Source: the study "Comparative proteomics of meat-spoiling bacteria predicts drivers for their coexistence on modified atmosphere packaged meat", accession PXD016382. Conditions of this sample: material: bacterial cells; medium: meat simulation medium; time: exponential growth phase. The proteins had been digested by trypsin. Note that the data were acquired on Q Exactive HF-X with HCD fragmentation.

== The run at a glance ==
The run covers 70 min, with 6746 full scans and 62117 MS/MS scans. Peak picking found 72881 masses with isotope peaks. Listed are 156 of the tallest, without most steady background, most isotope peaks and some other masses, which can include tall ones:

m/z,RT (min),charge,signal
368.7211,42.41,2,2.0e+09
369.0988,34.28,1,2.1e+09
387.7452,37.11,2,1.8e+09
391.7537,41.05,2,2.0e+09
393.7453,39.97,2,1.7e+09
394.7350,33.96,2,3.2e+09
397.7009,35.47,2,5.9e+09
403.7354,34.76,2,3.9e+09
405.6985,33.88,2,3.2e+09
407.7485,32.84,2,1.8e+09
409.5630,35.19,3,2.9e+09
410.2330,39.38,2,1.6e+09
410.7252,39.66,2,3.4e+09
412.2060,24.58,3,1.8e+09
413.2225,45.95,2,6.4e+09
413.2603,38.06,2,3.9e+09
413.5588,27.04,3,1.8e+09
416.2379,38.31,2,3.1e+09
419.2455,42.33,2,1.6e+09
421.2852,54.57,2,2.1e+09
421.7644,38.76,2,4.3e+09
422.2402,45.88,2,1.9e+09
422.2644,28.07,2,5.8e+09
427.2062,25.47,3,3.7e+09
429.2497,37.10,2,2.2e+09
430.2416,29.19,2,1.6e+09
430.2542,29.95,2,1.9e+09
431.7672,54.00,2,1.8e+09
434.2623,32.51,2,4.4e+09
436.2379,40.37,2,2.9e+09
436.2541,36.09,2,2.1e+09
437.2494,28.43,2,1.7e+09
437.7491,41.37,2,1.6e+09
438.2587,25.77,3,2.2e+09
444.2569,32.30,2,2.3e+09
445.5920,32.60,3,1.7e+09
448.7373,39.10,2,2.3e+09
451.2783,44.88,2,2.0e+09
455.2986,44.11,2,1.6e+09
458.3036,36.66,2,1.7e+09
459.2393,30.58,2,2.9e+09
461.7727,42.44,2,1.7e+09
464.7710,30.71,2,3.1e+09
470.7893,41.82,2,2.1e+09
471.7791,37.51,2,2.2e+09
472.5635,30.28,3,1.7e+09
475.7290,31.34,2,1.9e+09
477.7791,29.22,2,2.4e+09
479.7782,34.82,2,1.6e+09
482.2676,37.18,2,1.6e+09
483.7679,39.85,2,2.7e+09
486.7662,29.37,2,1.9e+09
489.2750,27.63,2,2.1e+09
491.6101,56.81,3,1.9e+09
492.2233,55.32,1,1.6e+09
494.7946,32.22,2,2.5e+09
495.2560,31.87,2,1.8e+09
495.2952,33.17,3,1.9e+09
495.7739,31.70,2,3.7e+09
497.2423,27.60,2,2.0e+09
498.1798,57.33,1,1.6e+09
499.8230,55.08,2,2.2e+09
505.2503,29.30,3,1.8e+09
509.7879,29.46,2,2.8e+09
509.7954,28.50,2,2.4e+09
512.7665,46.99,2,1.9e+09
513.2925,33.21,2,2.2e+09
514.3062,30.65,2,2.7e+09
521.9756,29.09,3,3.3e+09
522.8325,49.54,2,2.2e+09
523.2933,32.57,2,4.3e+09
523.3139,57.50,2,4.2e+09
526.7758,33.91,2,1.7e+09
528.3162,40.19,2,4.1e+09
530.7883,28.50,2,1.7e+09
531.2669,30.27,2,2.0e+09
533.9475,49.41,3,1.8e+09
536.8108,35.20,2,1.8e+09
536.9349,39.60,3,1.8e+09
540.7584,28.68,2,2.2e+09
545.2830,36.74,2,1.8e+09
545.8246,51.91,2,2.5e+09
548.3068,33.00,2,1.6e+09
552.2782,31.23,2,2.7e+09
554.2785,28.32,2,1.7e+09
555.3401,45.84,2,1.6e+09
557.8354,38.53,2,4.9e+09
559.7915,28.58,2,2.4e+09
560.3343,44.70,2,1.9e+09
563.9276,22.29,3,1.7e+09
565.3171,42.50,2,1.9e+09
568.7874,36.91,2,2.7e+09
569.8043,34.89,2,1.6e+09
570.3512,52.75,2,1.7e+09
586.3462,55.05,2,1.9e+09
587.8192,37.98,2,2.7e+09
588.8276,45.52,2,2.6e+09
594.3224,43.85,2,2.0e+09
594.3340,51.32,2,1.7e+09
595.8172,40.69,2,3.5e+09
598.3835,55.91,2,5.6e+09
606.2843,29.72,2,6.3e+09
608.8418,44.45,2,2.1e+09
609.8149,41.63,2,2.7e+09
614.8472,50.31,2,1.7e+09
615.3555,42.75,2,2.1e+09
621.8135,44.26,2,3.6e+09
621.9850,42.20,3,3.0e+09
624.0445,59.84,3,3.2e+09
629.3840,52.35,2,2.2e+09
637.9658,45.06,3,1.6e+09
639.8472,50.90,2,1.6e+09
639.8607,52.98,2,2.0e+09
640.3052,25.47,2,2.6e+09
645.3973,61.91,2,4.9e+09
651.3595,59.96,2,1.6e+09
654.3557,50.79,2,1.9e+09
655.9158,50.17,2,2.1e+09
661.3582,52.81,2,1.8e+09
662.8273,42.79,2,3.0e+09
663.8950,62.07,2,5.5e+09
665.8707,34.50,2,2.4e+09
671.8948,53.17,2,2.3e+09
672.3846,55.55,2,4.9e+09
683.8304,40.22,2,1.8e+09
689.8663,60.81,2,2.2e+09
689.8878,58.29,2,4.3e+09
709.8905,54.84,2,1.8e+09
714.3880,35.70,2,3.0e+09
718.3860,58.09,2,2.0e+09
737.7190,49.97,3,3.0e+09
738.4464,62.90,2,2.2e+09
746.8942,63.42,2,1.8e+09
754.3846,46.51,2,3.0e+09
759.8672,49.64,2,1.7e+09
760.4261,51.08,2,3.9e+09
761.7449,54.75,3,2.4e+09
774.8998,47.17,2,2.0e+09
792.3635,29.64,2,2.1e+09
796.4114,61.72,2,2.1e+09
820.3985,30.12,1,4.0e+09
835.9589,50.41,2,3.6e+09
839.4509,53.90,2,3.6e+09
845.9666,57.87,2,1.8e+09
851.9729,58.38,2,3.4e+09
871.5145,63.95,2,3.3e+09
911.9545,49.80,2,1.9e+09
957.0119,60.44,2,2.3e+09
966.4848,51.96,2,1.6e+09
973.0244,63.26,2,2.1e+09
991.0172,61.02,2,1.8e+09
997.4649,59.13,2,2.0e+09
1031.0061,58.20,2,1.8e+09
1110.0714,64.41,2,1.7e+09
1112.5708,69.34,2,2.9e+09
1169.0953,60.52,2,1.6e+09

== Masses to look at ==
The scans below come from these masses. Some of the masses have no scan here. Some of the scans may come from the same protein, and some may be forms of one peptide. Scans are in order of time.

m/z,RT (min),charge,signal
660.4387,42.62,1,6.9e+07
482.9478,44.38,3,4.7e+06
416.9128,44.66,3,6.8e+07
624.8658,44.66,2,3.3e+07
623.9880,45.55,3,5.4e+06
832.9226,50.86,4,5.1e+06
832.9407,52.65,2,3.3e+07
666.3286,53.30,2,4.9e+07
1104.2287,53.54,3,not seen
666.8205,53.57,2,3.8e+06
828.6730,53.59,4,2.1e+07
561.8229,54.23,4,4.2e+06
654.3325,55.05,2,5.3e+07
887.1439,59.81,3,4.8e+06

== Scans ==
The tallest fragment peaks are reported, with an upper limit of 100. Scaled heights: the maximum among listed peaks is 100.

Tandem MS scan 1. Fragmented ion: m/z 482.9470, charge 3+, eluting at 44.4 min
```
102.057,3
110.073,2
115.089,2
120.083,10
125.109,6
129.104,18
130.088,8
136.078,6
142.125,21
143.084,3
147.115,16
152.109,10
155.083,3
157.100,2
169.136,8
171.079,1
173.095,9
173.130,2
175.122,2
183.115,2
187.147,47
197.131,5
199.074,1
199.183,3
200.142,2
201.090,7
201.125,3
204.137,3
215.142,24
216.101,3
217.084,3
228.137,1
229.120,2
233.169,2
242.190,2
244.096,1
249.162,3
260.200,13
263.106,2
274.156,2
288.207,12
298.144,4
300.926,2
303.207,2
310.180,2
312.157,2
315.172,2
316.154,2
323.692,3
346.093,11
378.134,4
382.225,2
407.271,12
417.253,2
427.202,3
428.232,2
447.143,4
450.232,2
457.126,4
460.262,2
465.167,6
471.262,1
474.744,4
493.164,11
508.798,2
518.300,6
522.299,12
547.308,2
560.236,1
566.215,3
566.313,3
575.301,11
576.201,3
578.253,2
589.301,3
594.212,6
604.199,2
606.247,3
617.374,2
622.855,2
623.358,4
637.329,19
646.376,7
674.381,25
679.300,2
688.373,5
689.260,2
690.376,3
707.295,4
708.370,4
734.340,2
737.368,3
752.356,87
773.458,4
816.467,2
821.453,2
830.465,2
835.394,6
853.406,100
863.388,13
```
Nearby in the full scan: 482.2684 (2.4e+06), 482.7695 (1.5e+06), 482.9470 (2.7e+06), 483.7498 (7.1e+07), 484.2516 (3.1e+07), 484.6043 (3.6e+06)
Identified fragments: 147.115 -> y1, 204.137 -> y2, 303.207 -> y3, 152.109 -> y3^2, 417.253 -> y4, 518.300 -> y5, 617.374 -> y6, 773.458 -> y8, 428.232 -> b4, 575.301 -> b5, 830.465 -> b8, 129.104 -> y1-H2O, 130.088 -> y1-NH3, 547.308 -> a5, 120.083 -> imm. F
Putative peptide: GRDVFVVGVTNVGK, probability 90%
From: Ribosome biogenesis GTPase YqeH (CKN69_12230, A0A2R8A1F5)
Looks chimeric with: LTDDDFLK/2 at m/z 483.75, with 215.142 -> b2, 260.200 -> y2, 407.271 -> y3, 522.299 -> y4, 637.329 -> y5, 707.295 -> b6, 752.356 -> y6, 853.406 -> y7

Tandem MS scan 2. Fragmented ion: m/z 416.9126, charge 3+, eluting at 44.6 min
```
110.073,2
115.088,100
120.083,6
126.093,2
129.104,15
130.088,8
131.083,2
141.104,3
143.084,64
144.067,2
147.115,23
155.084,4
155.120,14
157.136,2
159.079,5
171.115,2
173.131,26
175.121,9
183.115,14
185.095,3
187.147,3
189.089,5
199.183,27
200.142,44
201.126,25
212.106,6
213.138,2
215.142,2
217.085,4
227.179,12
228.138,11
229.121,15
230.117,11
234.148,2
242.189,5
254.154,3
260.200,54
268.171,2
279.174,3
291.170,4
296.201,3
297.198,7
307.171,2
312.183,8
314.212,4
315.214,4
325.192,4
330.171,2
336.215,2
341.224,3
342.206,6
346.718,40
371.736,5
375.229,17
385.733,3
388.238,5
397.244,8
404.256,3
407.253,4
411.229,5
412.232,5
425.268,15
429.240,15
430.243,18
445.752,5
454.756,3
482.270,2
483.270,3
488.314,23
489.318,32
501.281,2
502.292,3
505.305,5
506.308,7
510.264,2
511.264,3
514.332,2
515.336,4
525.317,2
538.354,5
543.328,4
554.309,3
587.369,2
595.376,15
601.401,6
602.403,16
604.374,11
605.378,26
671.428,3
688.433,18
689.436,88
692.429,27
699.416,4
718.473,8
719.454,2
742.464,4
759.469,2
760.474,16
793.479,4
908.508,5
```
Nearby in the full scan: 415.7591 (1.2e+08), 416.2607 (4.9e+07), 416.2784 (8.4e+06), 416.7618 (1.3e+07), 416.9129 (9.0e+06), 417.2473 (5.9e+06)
Identified fragments: 175.121 -> y1, 312.183 -> y2, 425.268 -> y3, 213.138 -> y3^2, 538.354 -> y4, 595.376 -> y5, 692.429 -> y6, 346.718 -> y6^2, 793.479 -> y7, 397.244 -> y7^2, 908.508 -> y8, 454.756 -> y8^2, 228.138 -> b2, 341.224 -> b3, 388.238 -> y7-H2O^2, 445.752 -> y8-H2O^2, 502.292 -> y9-H2O^2, 200.142 -> a2, 110.073 -> imm. H
Putative peptide: NLIDTPGIIHR, probability 99%
From: Ribosome biogenesis GTPase YqeH (CKN69_12230, A0A2R8A1F5)
Looks chimeric with: AASLIDIK/2 at m/z 415.76, with 143.084 -> b2, 147.115 -> y1, 230.117 -> b3, 260.200 -> y2, 375.229 -> y3, 488.314 -> y4, 601.401 -> y5, 688.433 -> y6, 759.469 -> y7

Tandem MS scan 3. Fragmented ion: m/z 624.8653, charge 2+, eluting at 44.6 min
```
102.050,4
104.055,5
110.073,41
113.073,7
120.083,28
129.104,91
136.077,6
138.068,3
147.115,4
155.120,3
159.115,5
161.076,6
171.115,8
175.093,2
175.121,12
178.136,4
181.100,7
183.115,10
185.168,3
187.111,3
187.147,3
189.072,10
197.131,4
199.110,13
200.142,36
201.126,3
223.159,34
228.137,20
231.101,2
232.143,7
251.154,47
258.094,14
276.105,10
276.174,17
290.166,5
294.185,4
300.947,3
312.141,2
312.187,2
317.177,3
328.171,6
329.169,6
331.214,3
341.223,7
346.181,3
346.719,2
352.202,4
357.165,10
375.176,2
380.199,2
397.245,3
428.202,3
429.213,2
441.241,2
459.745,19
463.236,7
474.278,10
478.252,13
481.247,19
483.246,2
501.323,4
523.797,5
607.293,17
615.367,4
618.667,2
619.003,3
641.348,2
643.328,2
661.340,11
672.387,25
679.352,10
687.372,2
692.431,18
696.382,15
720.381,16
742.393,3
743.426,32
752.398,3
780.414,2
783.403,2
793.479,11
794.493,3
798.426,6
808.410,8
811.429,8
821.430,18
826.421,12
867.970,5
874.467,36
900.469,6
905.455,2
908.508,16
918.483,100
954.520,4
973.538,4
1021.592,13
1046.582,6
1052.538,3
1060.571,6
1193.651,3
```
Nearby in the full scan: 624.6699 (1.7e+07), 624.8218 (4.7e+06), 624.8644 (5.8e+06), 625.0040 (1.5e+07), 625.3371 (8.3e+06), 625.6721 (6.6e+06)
The same neutral mass as scan 2, at another charge and at about the same time. Recurring here: that scan's b2, b3, y1, y6, y6^2, y7, y7^2 and y8.
Identified fragments: 175.121 -> y1, 692.431 -> y6, 346.719 -> y6^2, 793.479 -> y7, 397.245 -> y7^2, 908.508 -> y8, 1021.592 -> y9, 228.137 -> b2, 341.223 -> b3, 200.142 -> a2, 110.073 -> imm. H
Putative peptide: NLIDTPGIIHR, probability 95%
From: Ribosome biogenesis GTPase YqeH (CKN69_12230, A0A2R8A1F5)
Looks chimeric with: HLTEPTFKPTIEAMTR/3 at m/z 624.67, with 251.154 -> b2, 352.202 -> b3, 478.252 -> y4, 481.247 -> b4, 607.293 -> y5, 679.352 -> b6, 720.381 -> y6, 821.430 -> y7, 826.421 -> b7, 918.483 -> y8, 954.520 -> b8, 1046.582 -> y9, 1193.651 -> y10

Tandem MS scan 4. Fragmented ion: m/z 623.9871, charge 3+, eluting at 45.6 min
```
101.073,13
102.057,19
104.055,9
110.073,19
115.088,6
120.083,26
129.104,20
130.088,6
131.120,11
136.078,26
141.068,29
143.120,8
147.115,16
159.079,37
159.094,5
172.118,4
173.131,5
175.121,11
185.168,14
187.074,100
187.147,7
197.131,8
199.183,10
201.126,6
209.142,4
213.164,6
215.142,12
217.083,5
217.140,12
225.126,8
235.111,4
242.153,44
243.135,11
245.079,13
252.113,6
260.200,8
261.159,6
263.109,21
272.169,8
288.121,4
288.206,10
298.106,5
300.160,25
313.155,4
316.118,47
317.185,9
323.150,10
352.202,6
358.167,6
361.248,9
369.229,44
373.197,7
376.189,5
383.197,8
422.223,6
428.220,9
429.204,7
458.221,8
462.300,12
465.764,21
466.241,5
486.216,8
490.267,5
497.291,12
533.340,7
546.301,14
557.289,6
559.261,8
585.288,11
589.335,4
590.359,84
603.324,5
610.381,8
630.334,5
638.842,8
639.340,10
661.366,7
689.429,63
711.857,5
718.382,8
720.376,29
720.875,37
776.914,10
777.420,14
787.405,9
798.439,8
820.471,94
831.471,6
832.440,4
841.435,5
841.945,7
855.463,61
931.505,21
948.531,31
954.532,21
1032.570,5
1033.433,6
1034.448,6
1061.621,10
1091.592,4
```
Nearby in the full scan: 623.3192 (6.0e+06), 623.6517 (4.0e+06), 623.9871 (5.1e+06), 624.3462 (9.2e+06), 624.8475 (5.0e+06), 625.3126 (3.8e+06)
Identified fragments: 175.121 -> y1, 369.229 -> y3, 497.291 -> y4, 610.381 -> y5, 798.439 -> y7, 855.463 -> y8, 954.532 -> y9, 1091.592 -> y10, 546.301 -> y10^2, 603.324 -> y11^2, 638.842 -> y12^2, 720.376 -> y13^2, 776.914 -> y14^2, 841.435 -> y15^2, 187.074 -> b2, 316.118 -> b3, 429.204 -> b4, 352.202 -> y3-NH3, 630.334 -> y12-NH3^2, 711.857 -> y13-NH3^2, 832.440 -> y15-H2O^2, 298.106 -> b3-H2O, 159.079 -> a2, 288.121 -> a3, 323.150 -> internal-ANH, 358.167 -> internal-DEL, 373.197 -> internal-MLQ, 422.223 -> internal-ANHV, 486.216 -> internal-YANH, 101.073 -> imm. Q, 102.057 -> imm. E, 104.055 -> imm. M, 110.073 -> imm. H, 136.078 -> imm. Y, 639.340 -> y12^2 M+1, 720.875 -> y13^2 M+1, 777.420 -> y14^2 M+1
Putative peptide: ADELYANHVGGMLQPPR at M+2, probability 99%
From: Ribosome biogenesis GTPase YqeH (CKN69_12230, A0A2R8A1F5)

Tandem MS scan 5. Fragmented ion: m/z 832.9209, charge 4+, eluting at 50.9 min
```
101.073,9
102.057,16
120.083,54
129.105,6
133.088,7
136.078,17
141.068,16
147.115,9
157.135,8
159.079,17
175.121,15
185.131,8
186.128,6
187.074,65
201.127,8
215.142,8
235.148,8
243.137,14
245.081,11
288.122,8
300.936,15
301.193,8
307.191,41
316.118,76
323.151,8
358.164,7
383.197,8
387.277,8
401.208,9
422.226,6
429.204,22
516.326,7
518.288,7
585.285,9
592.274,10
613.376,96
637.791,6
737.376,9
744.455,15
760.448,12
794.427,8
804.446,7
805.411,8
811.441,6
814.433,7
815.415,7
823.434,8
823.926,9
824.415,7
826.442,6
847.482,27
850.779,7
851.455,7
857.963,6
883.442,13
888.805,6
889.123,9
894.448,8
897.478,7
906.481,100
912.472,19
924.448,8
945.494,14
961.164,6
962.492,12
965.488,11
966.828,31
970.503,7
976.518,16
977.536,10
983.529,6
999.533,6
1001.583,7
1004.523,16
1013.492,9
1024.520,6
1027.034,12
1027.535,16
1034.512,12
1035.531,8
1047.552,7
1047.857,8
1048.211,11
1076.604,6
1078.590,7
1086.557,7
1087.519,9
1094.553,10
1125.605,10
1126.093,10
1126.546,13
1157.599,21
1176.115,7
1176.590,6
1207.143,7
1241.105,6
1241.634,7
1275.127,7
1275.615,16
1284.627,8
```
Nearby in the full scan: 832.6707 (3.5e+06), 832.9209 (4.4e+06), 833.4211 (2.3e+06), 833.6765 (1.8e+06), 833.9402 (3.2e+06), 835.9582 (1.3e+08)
Identified fragments: 175.121 -> y1, 387.277 -> y3, 516.326 -> y4, 613.376 -> y5, 307.191 -> y5^2, 760.448 -> y6, 847.482 -> y7, 976.518 -> y8, 857.963 -> y14^2, 906.481 -> y15^2, 970.503 -> y16^2, 1157.599 -> y20^2, 1207.143 -> y21^2, 850.779 -> y22^3, 888.805 -> y23^3, 912.472 -> y24^3, 966.828 -> y25^3, 1004.523 -> y26^3, 1047.552 -> y27^3, 187.074 -> b2, 316.118 -> b3, 429.204 -> b4, 592.274 -> b5, 1013.492 -> b9, 637.791 -> b12^2, 1126.546 -> b20^2, 897.478 -> y15-H2O^2, 924.448 -> b17-H2O^2, 1275.127 -> b23-H2O^2, 1275.615 -> b23-NH3^2, 159.079 -> a2, 288.122 -> a3, 401.208 -> a4, 215.142 -> internal-EL-CO, 243.137 -> internal-EL, 245.081 -> internal-DE, 323.151 -> internal-ANH, 358.164 -> internal-DEL, 101.073 -> imm. Q, 102.057 -> imm. E, 120.083 -> imm. F, 136.078 -> imm. Y
Putative peptide: ADELYANHVGGM[Oxidation]LQPPRQEEVESFPELVR at M+2, probability 98%
From: Ribosome biogenesis GTPase YqeH (CKN69_12230, A0A2R8A1F5)

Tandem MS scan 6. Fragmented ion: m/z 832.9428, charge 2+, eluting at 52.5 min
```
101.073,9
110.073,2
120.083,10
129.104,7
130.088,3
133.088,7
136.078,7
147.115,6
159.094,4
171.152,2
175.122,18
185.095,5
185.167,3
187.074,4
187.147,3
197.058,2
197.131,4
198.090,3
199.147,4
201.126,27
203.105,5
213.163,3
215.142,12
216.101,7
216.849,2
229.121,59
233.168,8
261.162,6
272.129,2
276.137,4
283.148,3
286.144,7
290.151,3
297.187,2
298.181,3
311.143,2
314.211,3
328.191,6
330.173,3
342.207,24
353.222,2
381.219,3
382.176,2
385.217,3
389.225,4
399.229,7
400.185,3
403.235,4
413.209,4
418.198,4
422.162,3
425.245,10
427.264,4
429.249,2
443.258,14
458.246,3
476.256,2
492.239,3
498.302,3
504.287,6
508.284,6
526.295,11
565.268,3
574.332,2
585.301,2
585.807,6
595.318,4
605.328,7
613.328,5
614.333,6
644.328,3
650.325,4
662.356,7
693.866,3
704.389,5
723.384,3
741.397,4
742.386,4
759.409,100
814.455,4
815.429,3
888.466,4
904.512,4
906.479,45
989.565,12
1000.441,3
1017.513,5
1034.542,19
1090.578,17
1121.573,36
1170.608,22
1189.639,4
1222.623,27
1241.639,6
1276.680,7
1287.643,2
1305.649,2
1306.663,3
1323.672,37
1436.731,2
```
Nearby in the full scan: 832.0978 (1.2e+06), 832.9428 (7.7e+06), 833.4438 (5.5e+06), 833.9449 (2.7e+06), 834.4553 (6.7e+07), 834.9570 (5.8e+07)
Identified fragments: 175.122 -> y1, 290.151 -> y2, 403.235 -> y3, 504.287 -> y4, 605.328 -> y5, 662.356 -> y6, 759.409 -> y7, 906.479 -> y8, 1034.542 -> y9, 1121.573 -> y10, 1222.623 -> y11, 1323.672 -> y12, 229.121 -> b2, 342.207 -> b3, 443.258 -> b4, 741.397 -> y7-H2O, 742.386 -> y7-NH3, 888.466 -> y8-H2O, 1017.513 -> y9-NH3, 425.245 -> b4-H2O, 526.295 -> b5-H2O, 613.328 -> b6-H2O, 201.126 -> a2, 314.211 -> a3, 185.095 -> internal-TT-H2O, 187.147 -> internal-IT-CO, 197.131 -> internal-IT-H2O, 198.090 -> internal-SQ-H2O, 203.105 -> internal-TT, 215.142 -> internal-IT, 216.101 -> internal-SQ, 276.137 -> internal-QF, 330.173 -> internal-TLD, 418.198 -> internal-TTSQ, 101.073 -> imm. Q, 120.083 -> imm. F
Putative peptide: DLITTSQFPGTTLDR, probability 99%
From: Ribosome biogenesis GTPase YqeH (CKN69_12230, A0A2R8A1F5)
Looks chimeric with: LFQSVGETVVLEESK/2 at m/z 832.95, with 147.115 -> y1, 261.162 -> b2, 389.225 -> b3, 476.256 -> b4, 492.239 -> y4, 704.389 -> y6, 904.512 -> y8, 1090.578 -> y10, 1276.680 -> y12

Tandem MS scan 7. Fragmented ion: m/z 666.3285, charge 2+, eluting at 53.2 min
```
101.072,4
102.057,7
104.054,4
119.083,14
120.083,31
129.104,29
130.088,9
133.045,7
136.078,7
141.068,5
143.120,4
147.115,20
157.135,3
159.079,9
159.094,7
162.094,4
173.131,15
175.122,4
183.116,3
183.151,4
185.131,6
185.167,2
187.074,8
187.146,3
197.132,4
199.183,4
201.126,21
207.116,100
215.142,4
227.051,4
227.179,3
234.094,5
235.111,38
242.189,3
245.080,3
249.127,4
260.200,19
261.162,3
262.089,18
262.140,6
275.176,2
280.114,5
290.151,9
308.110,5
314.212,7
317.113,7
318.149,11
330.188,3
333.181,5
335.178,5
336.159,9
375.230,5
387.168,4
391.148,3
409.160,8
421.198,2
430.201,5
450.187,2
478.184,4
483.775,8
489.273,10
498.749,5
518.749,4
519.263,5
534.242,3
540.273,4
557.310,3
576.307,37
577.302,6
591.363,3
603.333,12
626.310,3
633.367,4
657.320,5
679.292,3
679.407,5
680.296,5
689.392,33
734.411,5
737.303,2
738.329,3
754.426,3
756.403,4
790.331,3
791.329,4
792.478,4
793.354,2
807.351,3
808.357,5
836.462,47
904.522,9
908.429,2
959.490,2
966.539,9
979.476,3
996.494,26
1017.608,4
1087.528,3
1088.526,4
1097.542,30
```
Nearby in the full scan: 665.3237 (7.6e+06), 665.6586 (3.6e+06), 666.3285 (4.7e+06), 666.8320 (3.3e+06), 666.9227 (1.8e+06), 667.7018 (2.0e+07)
Identified fragments: 147.115 -> y1, 260.200 -> y2, 375.230 -> y3, 489.273 -> y4, 576.307 -> y5, 689.392 -> y6, 836.462 -> y7, 996.494 -> y8, 498.749 -> y8^2, 1097.542 -> y9, 235.111 -> b2, 336.159 -> b3, 129.104 -> y1-H2O, 130.088 -> y1-NH3, 242.189 -> y2-H2O, 979.476 -> y8-NH3, 540.273 -> y9-H2O^2, 318.149 -> b3-H2O, 478.184 -> b4-H2O, 207.116 -> a2, 657.320 -> prec-H2O^2, 173.131 -> internal-LS-CO, 183.116 -> internal-LS-H2O, 201.126 -> internal-LS, 234.094 -> internal-TC[Carbamidomethyl]-CO, 249.127 -> internal-FT, 261.162 -> internal-FL, 262.089 -> internal-TC[Carbamidomethyl], 280.114 -> internal-C[Carbamidomethyl]F-CO, 308.110 -> internal-C[Carbamidomethyl]F, 317.113 -> internal-SND, 391.148 -> internal-FTC[Carbamidomethyl]-H2O, 409.160 -> internal-FTC[Carbamidomethyl], 421.198 -> internal-C[Carbamidomethyl]FL, 430.201 -> internal-LSND, 120.083 -> imm. F, 133.045 -> imm. C(cam)
Putative peptide: SFTC[Carbamidomethyl]FLSNDLK, probability 99%
From: Ribosome biogenesis GTPase YqeH (CKN69_12230, A0A2R8A1F5)

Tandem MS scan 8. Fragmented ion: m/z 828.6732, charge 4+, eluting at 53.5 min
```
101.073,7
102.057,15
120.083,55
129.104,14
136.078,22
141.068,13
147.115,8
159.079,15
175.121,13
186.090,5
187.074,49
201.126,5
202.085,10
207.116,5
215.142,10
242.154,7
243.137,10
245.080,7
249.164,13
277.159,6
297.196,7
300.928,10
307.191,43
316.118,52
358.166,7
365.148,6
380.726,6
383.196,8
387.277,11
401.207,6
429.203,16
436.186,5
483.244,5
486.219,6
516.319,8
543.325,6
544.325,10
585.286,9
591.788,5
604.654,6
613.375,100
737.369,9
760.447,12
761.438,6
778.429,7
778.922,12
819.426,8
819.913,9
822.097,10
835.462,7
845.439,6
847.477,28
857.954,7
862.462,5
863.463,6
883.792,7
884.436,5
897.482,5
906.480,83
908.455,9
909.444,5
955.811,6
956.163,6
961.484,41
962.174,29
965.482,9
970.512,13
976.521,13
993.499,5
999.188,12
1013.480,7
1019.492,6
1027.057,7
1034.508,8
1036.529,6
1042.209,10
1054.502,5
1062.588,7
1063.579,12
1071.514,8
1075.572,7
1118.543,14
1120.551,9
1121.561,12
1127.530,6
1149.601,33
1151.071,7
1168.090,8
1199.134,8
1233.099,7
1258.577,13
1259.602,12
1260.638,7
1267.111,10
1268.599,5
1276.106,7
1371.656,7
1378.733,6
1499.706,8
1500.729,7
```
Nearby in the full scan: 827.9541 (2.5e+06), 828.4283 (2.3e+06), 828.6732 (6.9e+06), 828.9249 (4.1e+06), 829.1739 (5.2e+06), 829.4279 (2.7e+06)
Identified fragments: 175.121 -> y1, 387.277 -> y3, 516.319 -> y4, 613.375 -> y5, 307.191 -> y5^2, 760.447 -> y6, 380.726 -> y6^2, 847.477 -> y7, 976.521 -> y8, 857.954 -> y14^2, 906.480 -> y15^2, 604.654 -> y15^3, 970.512 -> y16^2, 1027.057 -> y17^2, 1149.601 -> y20^2, 1199.134 -> y21^2, 845.439 -> y22^3, 961.484 -> y25^3, 999.188 -> y26^3, 1042.209 -> y27^3, 187.074 -> b2, 316.118 -> b3, 429.203 -> b4, 1013.480 -> b9, 1127.530 -> b11, 1258.577 -> b12, 1371.656 -> b13, 1499.706 -> b14, 1118.543 -> b20^2, 1168.090 -> b21^2, 1276.106 -> b23^2, 897.482 -> y15-H2O^2, 1267.111 -> b23-H2O^2, 159.079 -> a2, 401.207 -> a4, 186.090 -> internal-AN, 215.142 -> internal-EL-CO, 242.154 -> internal-LQ, 243.137 -> internal-EL, 245.080 -> internal-DE, 249.164 -> internal-LY-CO, 277.159 -> internal-LY, 358.166 -> internal-DEL, 486.219 -> internal-YANH, 737.369 -> internal-PPRQEE, 101.073 -> imm. Q, 102.057 -> imm. E, 120.083 -> imm. F, 136.078 -> imm. Y
Putative peptide: ADELYANHVGGMLQPPRQEEVESFPELVR at M+1, probability 99%
From: Ribosome biogenesis GTPase YqeH (CKN69_12230, A0A2R8A1F5)

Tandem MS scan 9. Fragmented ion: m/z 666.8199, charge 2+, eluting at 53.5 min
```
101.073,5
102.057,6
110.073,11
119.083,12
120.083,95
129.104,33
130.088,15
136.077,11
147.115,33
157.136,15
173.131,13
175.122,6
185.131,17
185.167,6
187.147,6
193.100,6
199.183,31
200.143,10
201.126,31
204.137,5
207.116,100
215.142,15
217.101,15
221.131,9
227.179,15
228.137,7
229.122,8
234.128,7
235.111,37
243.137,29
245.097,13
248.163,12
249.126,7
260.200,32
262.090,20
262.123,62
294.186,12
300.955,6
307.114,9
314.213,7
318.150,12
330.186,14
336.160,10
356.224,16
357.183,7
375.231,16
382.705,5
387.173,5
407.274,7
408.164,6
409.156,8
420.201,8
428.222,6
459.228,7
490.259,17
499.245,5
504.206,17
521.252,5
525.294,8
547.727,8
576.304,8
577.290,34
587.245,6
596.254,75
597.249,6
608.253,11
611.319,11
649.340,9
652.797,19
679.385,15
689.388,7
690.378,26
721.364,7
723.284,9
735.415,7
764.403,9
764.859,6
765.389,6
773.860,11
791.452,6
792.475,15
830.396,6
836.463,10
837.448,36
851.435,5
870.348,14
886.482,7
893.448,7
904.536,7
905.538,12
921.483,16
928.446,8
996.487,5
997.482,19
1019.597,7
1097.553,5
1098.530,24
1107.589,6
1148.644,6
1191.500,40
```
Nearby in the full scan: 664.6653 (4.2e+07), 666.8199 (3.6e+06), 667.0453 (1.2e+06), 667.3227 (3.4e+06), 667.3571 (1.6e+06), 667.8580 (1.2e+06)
Compared with scan 7, the neutral mass is about 0.98 Da heavier. Shared peaks include scan 7's b2, b3, y1, y2 and y3. Moved by the same mass: that scan's y4 to 490.259, y5 to 577.290, y6 to 690.378, y7 to 837.448, y8 to 997.482.
Identified fragments: 147.115 -> y1, 260.200 -> y2, 375.231 -> y3, 490.259 -> y4, 577.290 -> y5, 690.378 -> y6, 837.448 -> y7, 997.482 -> y8, 499.245 -> y8^2, 1098.530 -> y9, 235.111 -> b2, 336.160 -> b3, 129.104 -> y1-H2O, 130.088 -> y1-NH3, 217.101 -> b2-H2O, 318.150 -> b3-H2O, 207.116 -> a2, 120.083 -> imm. F
Putative peptide: SFTC[Carbamidomethyl]FLSN[Deamidated]DLK, probability 99%
From: Ribosome biogenesis GTPase YqeH (CKN69_12230, A0A2R8A1F5)

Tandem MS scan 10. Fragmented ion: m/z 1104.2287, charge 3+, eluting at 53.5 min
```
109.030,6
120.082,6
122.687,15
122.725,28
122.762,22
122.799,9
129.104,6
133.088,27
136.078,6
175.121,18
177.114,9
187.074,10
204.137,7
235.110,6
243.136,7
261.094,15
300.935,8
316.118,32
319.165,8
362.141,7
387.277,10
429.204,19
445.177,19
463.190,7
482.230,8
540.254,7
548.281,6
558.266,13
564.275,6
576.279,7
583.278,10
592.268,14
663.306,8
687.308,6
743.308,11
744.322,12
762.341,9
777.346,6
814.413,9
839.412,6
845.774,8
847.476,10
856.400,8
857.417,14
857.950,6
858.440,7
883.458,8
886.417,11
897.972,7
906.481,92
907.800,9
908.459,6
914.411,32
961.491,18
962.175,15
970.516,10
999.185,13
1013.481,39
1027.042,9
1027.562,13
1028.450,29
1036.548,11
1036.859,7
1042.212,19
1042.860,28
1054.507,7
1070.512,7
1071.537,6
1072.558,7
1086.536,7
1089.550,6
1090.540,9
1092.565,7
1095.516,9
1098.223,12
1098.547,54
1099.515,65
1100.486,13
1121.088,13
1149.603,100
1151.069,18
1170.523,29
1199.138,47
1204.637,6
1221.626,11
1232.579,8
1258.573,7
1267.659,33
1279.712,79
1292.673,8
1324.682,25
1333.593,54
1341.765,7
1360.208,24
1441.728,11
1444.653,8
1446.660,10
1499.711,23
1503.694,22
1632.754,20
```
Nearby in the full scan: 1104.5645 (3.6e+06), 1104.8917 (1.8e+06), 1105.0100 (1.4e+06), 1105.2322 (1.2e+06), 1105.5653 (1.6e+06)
Identified fragments: 175.121 -> y1, 387.277 -> y3, 847.476 -> y7, 1204.637 -> y10, 857.950 -> y14^2, 906.481 -> y15^2, 970.516 -> y16^2, 1027.042 -> y17^2, 1092.565 -> y18^2, 1121.088 -> y19^2, 1149.603 -> y20^2, 1199.138 -> y21^2, 1267.659 -> y22^2, 1324.682 -> y23^2, 1360.208 -> y24^2, 1441.728 -> y25^2, 999.185 -> y26^3, 187.074 -> b2, 316.118 -> b3, 429.204 -> b4, 592.268 -> b5, 663.306 -> b6, 777.346 -> b7, 914.411 -> b8, 1013.481 -> b9, 1070.512 -> b10, 1258.573 -> b12, 1499.711 -> b14, 897.972 -> y15-NH3^2, 564.275 -> a5, 886.417 -> a8, 1098.223 -> prec-H2O^3, 1098.547 -> prec-NH3^3, 235.110 -> internal-YA, 243.136 -> internal-EL, 120.082 -> imm. F, 136.078 -> imm. Y
Putative peptide: ADELYANHVGGMLQPPRQEEVESFPELVR, probability 99%
From: Ribosome biogenesis GTPase YqeH (CKN69_12230, A0A2R8A1F5)

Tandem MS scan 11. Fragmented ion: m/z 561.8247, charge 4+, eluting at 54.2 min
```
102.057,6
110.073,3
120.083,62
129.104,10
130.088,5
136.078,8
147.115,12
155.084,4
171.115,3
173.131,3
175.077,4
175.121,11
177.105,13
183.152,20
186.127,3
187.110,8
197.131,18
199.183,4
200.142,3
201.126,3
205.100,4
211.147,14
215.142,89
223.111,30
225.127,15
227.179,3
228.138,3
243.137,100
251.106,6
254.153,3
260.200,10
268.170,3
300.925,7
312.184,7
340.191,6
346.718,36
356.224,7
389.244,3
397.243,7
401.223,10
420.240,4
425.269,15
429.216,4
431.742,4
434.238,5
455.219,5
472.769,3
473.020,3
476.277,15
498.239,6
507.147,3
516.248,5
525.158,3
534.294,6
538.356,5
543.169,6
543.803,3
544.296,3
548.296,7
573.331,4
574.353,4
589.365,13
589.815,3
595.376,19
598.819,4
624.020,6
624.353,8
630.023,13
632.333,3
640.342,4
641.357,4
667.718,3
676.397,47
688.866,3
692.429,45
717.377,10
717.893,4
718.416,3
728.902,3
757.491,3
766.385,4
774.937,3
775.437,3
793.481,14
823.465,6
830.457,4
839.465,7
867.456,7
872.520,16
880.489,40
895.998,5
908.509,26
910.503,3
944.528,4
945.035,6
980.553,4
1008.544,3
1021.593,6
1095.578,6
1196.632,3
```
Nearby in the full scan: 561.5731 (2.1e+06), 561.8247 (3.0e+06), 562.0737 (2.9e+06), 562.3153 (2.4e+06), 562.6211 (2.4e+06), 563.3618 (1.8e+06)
Identified fragments: 175.121 -> y1, 312.184 -> y2, 425.269 -> y3, 538.356 -> y4, 595.376 -> y5, 692.429 -> y6, 346.718 -> y6^2, 793.481 -> y7, 397.243 -> y7^2, 908.509 -> y8, 1021.593 -> y9, 774.937 -> y14^2, 839.465 -> y15^2, 895.998 -> y16^2, 944.528 -> y17^2, 630.023 -> y17^3, 472.769 -> y17^4, 667.718 -> y18^3, 243.137 -> b2, 356.224 -> b3, 867.456 -> b8, 830.457 -> y15-H2O^2, 225.127 -> b2-H2O, 215.142 -> a2, 155.084 -> internal-PG, 171.115 -> internal-GI, 183.152 -> internal-IP-CO, 186.127 -> internal-GK, 199.183 -> internal-LI-CO, 200.142 -> internal-NL-CO, 211.147 -> internal-IP, 227.179 -> internal-LI, 228.138 -> internal-NL, 268.170 -> internal-PGI, 340.191 -> internal-EIP, 455.219 -> internal-PLED, 640.342 -> internal-PLEDGK, 102.057 -> imm. E, 110.073 -> imm. H, 473.020 -> y17^4 M+1, 775.437 -> y14^2 M+1, 945.035 -> y17^2 M+1
Putative peptide: IEIPLEDGKNLIDTPGIIHR at M+1, probability 99%
From: Ribosome biogenesis GTPase YqeH (CKN69_12230, A0A2R8A1F5)

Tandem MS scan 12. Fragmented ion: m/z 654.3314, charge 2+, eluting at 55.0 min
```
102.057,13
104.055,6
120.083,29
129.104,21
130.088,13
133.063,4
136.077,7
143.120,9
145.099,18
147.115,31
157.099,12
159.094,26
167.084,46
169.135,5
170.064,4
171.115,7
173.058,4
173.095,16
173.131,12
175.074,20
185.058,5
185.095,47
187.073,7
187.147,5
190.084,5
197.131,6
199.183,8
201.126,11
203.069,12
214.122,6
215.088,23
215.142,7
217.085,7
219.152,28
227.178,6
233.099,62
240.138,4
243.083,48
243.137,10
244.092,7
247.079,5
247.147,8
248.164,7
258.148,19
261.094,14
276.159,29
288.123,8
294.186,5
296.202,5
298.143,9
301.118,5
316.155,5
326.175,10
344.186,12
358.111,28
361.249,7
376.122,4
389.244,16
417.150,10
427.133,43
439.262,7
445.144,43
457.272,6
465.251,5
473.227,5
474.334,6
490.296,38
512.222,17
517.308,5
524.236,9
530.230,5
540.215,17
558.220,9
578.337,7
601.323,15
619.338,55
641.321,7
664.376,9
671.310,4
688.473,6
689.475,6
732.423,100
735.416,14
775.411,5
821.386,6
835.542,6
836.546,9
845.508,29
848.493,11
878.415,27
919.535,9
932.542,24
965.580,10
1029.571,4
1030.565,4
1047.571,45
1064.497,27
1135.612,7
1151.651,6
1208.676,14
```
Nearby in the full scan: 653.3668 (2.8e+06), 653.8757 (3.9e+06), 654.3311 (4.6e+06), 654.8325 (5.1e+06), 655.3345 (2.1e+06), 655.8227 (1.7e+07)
Identified fragments: 147.115 -> y1, 276.159 -> y2, 389.244 -> y3, 490.296 -> y4, 619.338 -> y5, 732.423 -> y6, 845.508 -> y7, 932.542 -> y8, 1047.571 -> y9, 261.094 -> b2, 376.122 -> b3, 129.104 -> y1-H2O, 130.088 -> y1-NH3, 258.148 -> y2-H2O, 601.323 -> y5-H2O, 243.083 -> b2-H2O, 358.111 -> b3-H2O, 445.144 -> b4-H2O, 671.310 -> b6-H2O, 102.057 -> a1, 233.099 -> a2, 173.131 -> internal-SL-CO, 175.074 -> internal-DS-CO, 185.058 -> internal-DS-H2O, 187.147 -> internal-TI-CO, 197.131 -> internal-TI-H2O, 199.183 -> internal-LL-CO, 201.126 -> internal-SL, 203.069 -> internal-DS, 215.142 -> internal-TI, 227.178 -> internal-LL, 243.137 -> internal-LE, 247.079 -> internal-MD, 298.143 -> internal-DSL-H2O, 316.155 -> internal-DSL, 326.175 -> internal-LET-H2O, 344.186 -> internal-LET, 457.272 -> internal-LLET, 473.227 -> internal-ETIE, 104.055 -> imm. M
Putative peptide: EMDSLLETIEK, probability 99%
From: Ribosome biogenesis GTPase YqeH (CKN69_12230, A0A2R8A1F5)
Looks chimeric with: VGGEEFTIILTK/2 at m/z 653.88, with 157.099 -> b2, 214.122 -> b3, 248.164 -> y2, 361.249 -> y3, 474.334 -> y4, 688.473 -> y6, 835.542 -> y7

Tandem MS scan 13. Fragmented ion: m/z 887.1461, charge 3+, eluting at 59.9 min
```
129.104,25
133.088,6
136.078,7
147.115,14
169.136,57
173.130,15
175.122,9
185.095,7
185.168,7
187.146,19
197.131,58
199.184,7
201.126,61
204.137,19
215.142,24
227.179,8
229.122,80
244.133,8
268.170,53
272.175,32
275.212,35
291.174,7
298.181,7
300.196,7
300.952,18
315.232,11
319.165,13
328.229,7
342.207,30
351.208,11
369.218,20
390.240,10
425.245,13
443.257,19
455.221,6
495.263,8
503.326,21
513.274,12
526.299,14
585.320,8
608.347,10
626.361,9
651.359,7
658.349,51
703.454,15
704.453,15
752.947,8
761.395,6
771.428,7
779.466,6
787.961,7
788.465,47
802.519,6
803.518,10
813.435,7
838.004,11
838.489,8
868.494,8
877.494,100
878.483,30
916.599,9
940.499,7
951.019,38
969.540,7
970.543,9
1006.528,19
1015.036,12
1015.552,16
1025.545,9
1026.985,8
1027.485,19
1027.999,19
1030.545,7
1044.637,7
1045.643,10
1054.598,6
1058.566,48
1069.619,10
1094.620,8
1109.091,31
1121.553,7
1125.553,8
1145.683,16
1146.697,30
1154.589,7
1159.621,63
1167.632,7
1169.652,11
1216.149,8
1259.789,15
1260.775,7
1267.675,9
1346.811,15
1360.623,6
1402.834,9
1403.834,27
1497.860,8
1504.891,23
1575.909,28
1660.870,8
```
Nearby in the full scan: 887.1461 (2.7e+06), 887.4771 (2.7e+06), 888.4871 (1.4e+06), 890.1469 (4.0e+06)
Compared with scan 6, the neutral mass is about 994.55 Da heavier. The peaks in common include scan 6's b2, b3 and b4.
Identified fragments: 147.115 -> y1, 204.137 -> y2, 319.165 -> y3, 658.349 -> y6, 771.428 -> y7, 877.494 -> y16^2, 951.019 -> y17^2, 1015.036 -> y18^2, 1058.566 -> y19^2, 1109.091 -> y20^2, 1159.621 -> y21^2, 1216.149 -> y22^2, 229.122 -> b2, 342.207 -> b3, 443.257 -> b4, 129.104 -> y1-H2O, 1267.675 -> y11-NH3, 1006.528 -> y18-NH3^2, 425.245 -> b4-H2O, 526.299 -> b5-H2O, 201.126 -> a2, 328.229 -> internal-LIT, 455.221 -> internal-PLED
Putative peptide: DLITTSQFPGTTLDRIEIPLEDGK, probability 99%
From: Ribosome biogenesis GTPase YqeH (CKN69_12230, A0A2R8A1F5)

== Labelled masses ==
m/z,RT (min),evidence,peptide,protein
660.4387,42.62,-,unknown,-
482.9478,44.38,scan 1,GRDVFVVGVTNVGK,Ribosome biogenesis GTPase YqeH (A0A2R8A1F5)
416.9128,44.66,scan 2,NLIDTPGIIHR,Ribosome biogenesis GTPase YqeH (A0A2R8A1F5)
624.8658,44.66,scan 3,NLIDTPGIIHR,Ribosome biogenesis GTPase YqeH (A0A2R8A1F5)
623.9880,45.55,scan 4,ADELYANHVGGMLQPPR at M+2,Ribosome biogenesis GTPase YqeH (A0A2R8A1F5)
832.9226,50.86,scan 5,ADELYANHVGGM[Oxidation]LQPPRQEEVESFPELVR at M+2,Ribosome biogenesis GTPase YqeH (A0A2R8A1F5)
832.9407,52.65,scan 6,DLITTSQFPGTTLDR,Ribosome biogenesis GTPase YqeH (A0A2R8A1F5)
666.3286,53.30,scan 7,SFTC[Carbamidomethyl]FLSNDLK,Ribosome biogenesis GTPase YqeH (A0A2R8A1F5)
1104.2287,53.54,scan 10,ADELYANHVGGMLQPPRQEEVESFPELVR,Ribosome biogenesis GTPase YqeH (A0A2R8A1F5)
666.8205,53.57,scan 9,SFTC[Carbamidomethyl]FLSN[Deamidated]DLK,Ribosome biogenesis GTPase YqeH (A0A2R8A1F5)
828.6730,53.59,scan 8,ADELYANHVGGMLQPPRQEEVESFPELVR at M+1,Ribosome biogenesis GTPase YqeH (A0A2R8A1F5)
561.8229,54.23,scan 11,IEIPLEDGKNLIDTPGIIHR at M+1,Ribosome biogenesis GTPase YqeH (A0A2R8A1F5)
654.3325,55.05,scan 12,EMDSLLETIEK,Ribosome biogenesis GTPase YqeH (A0A2R8A1F5)
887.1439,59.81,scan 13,DLITTSQFPGTTLDRIEIPLEDGK,Ribosome biogenesis GTPase YqeH (A0A2R8A1F5)

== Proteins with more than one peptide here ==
- Scans 1, 2, 3, 4, 5, 6, 7, 8, 9, 10, 11, 12 and 13: 9 peptides of Ribosome biogenesis GTPase YqeH (CKN69_12230, A0A2R8A1F5). These scans cover residues 157-167, 171-184, 200-234, 285-295 and 304-332 of its 377 residues.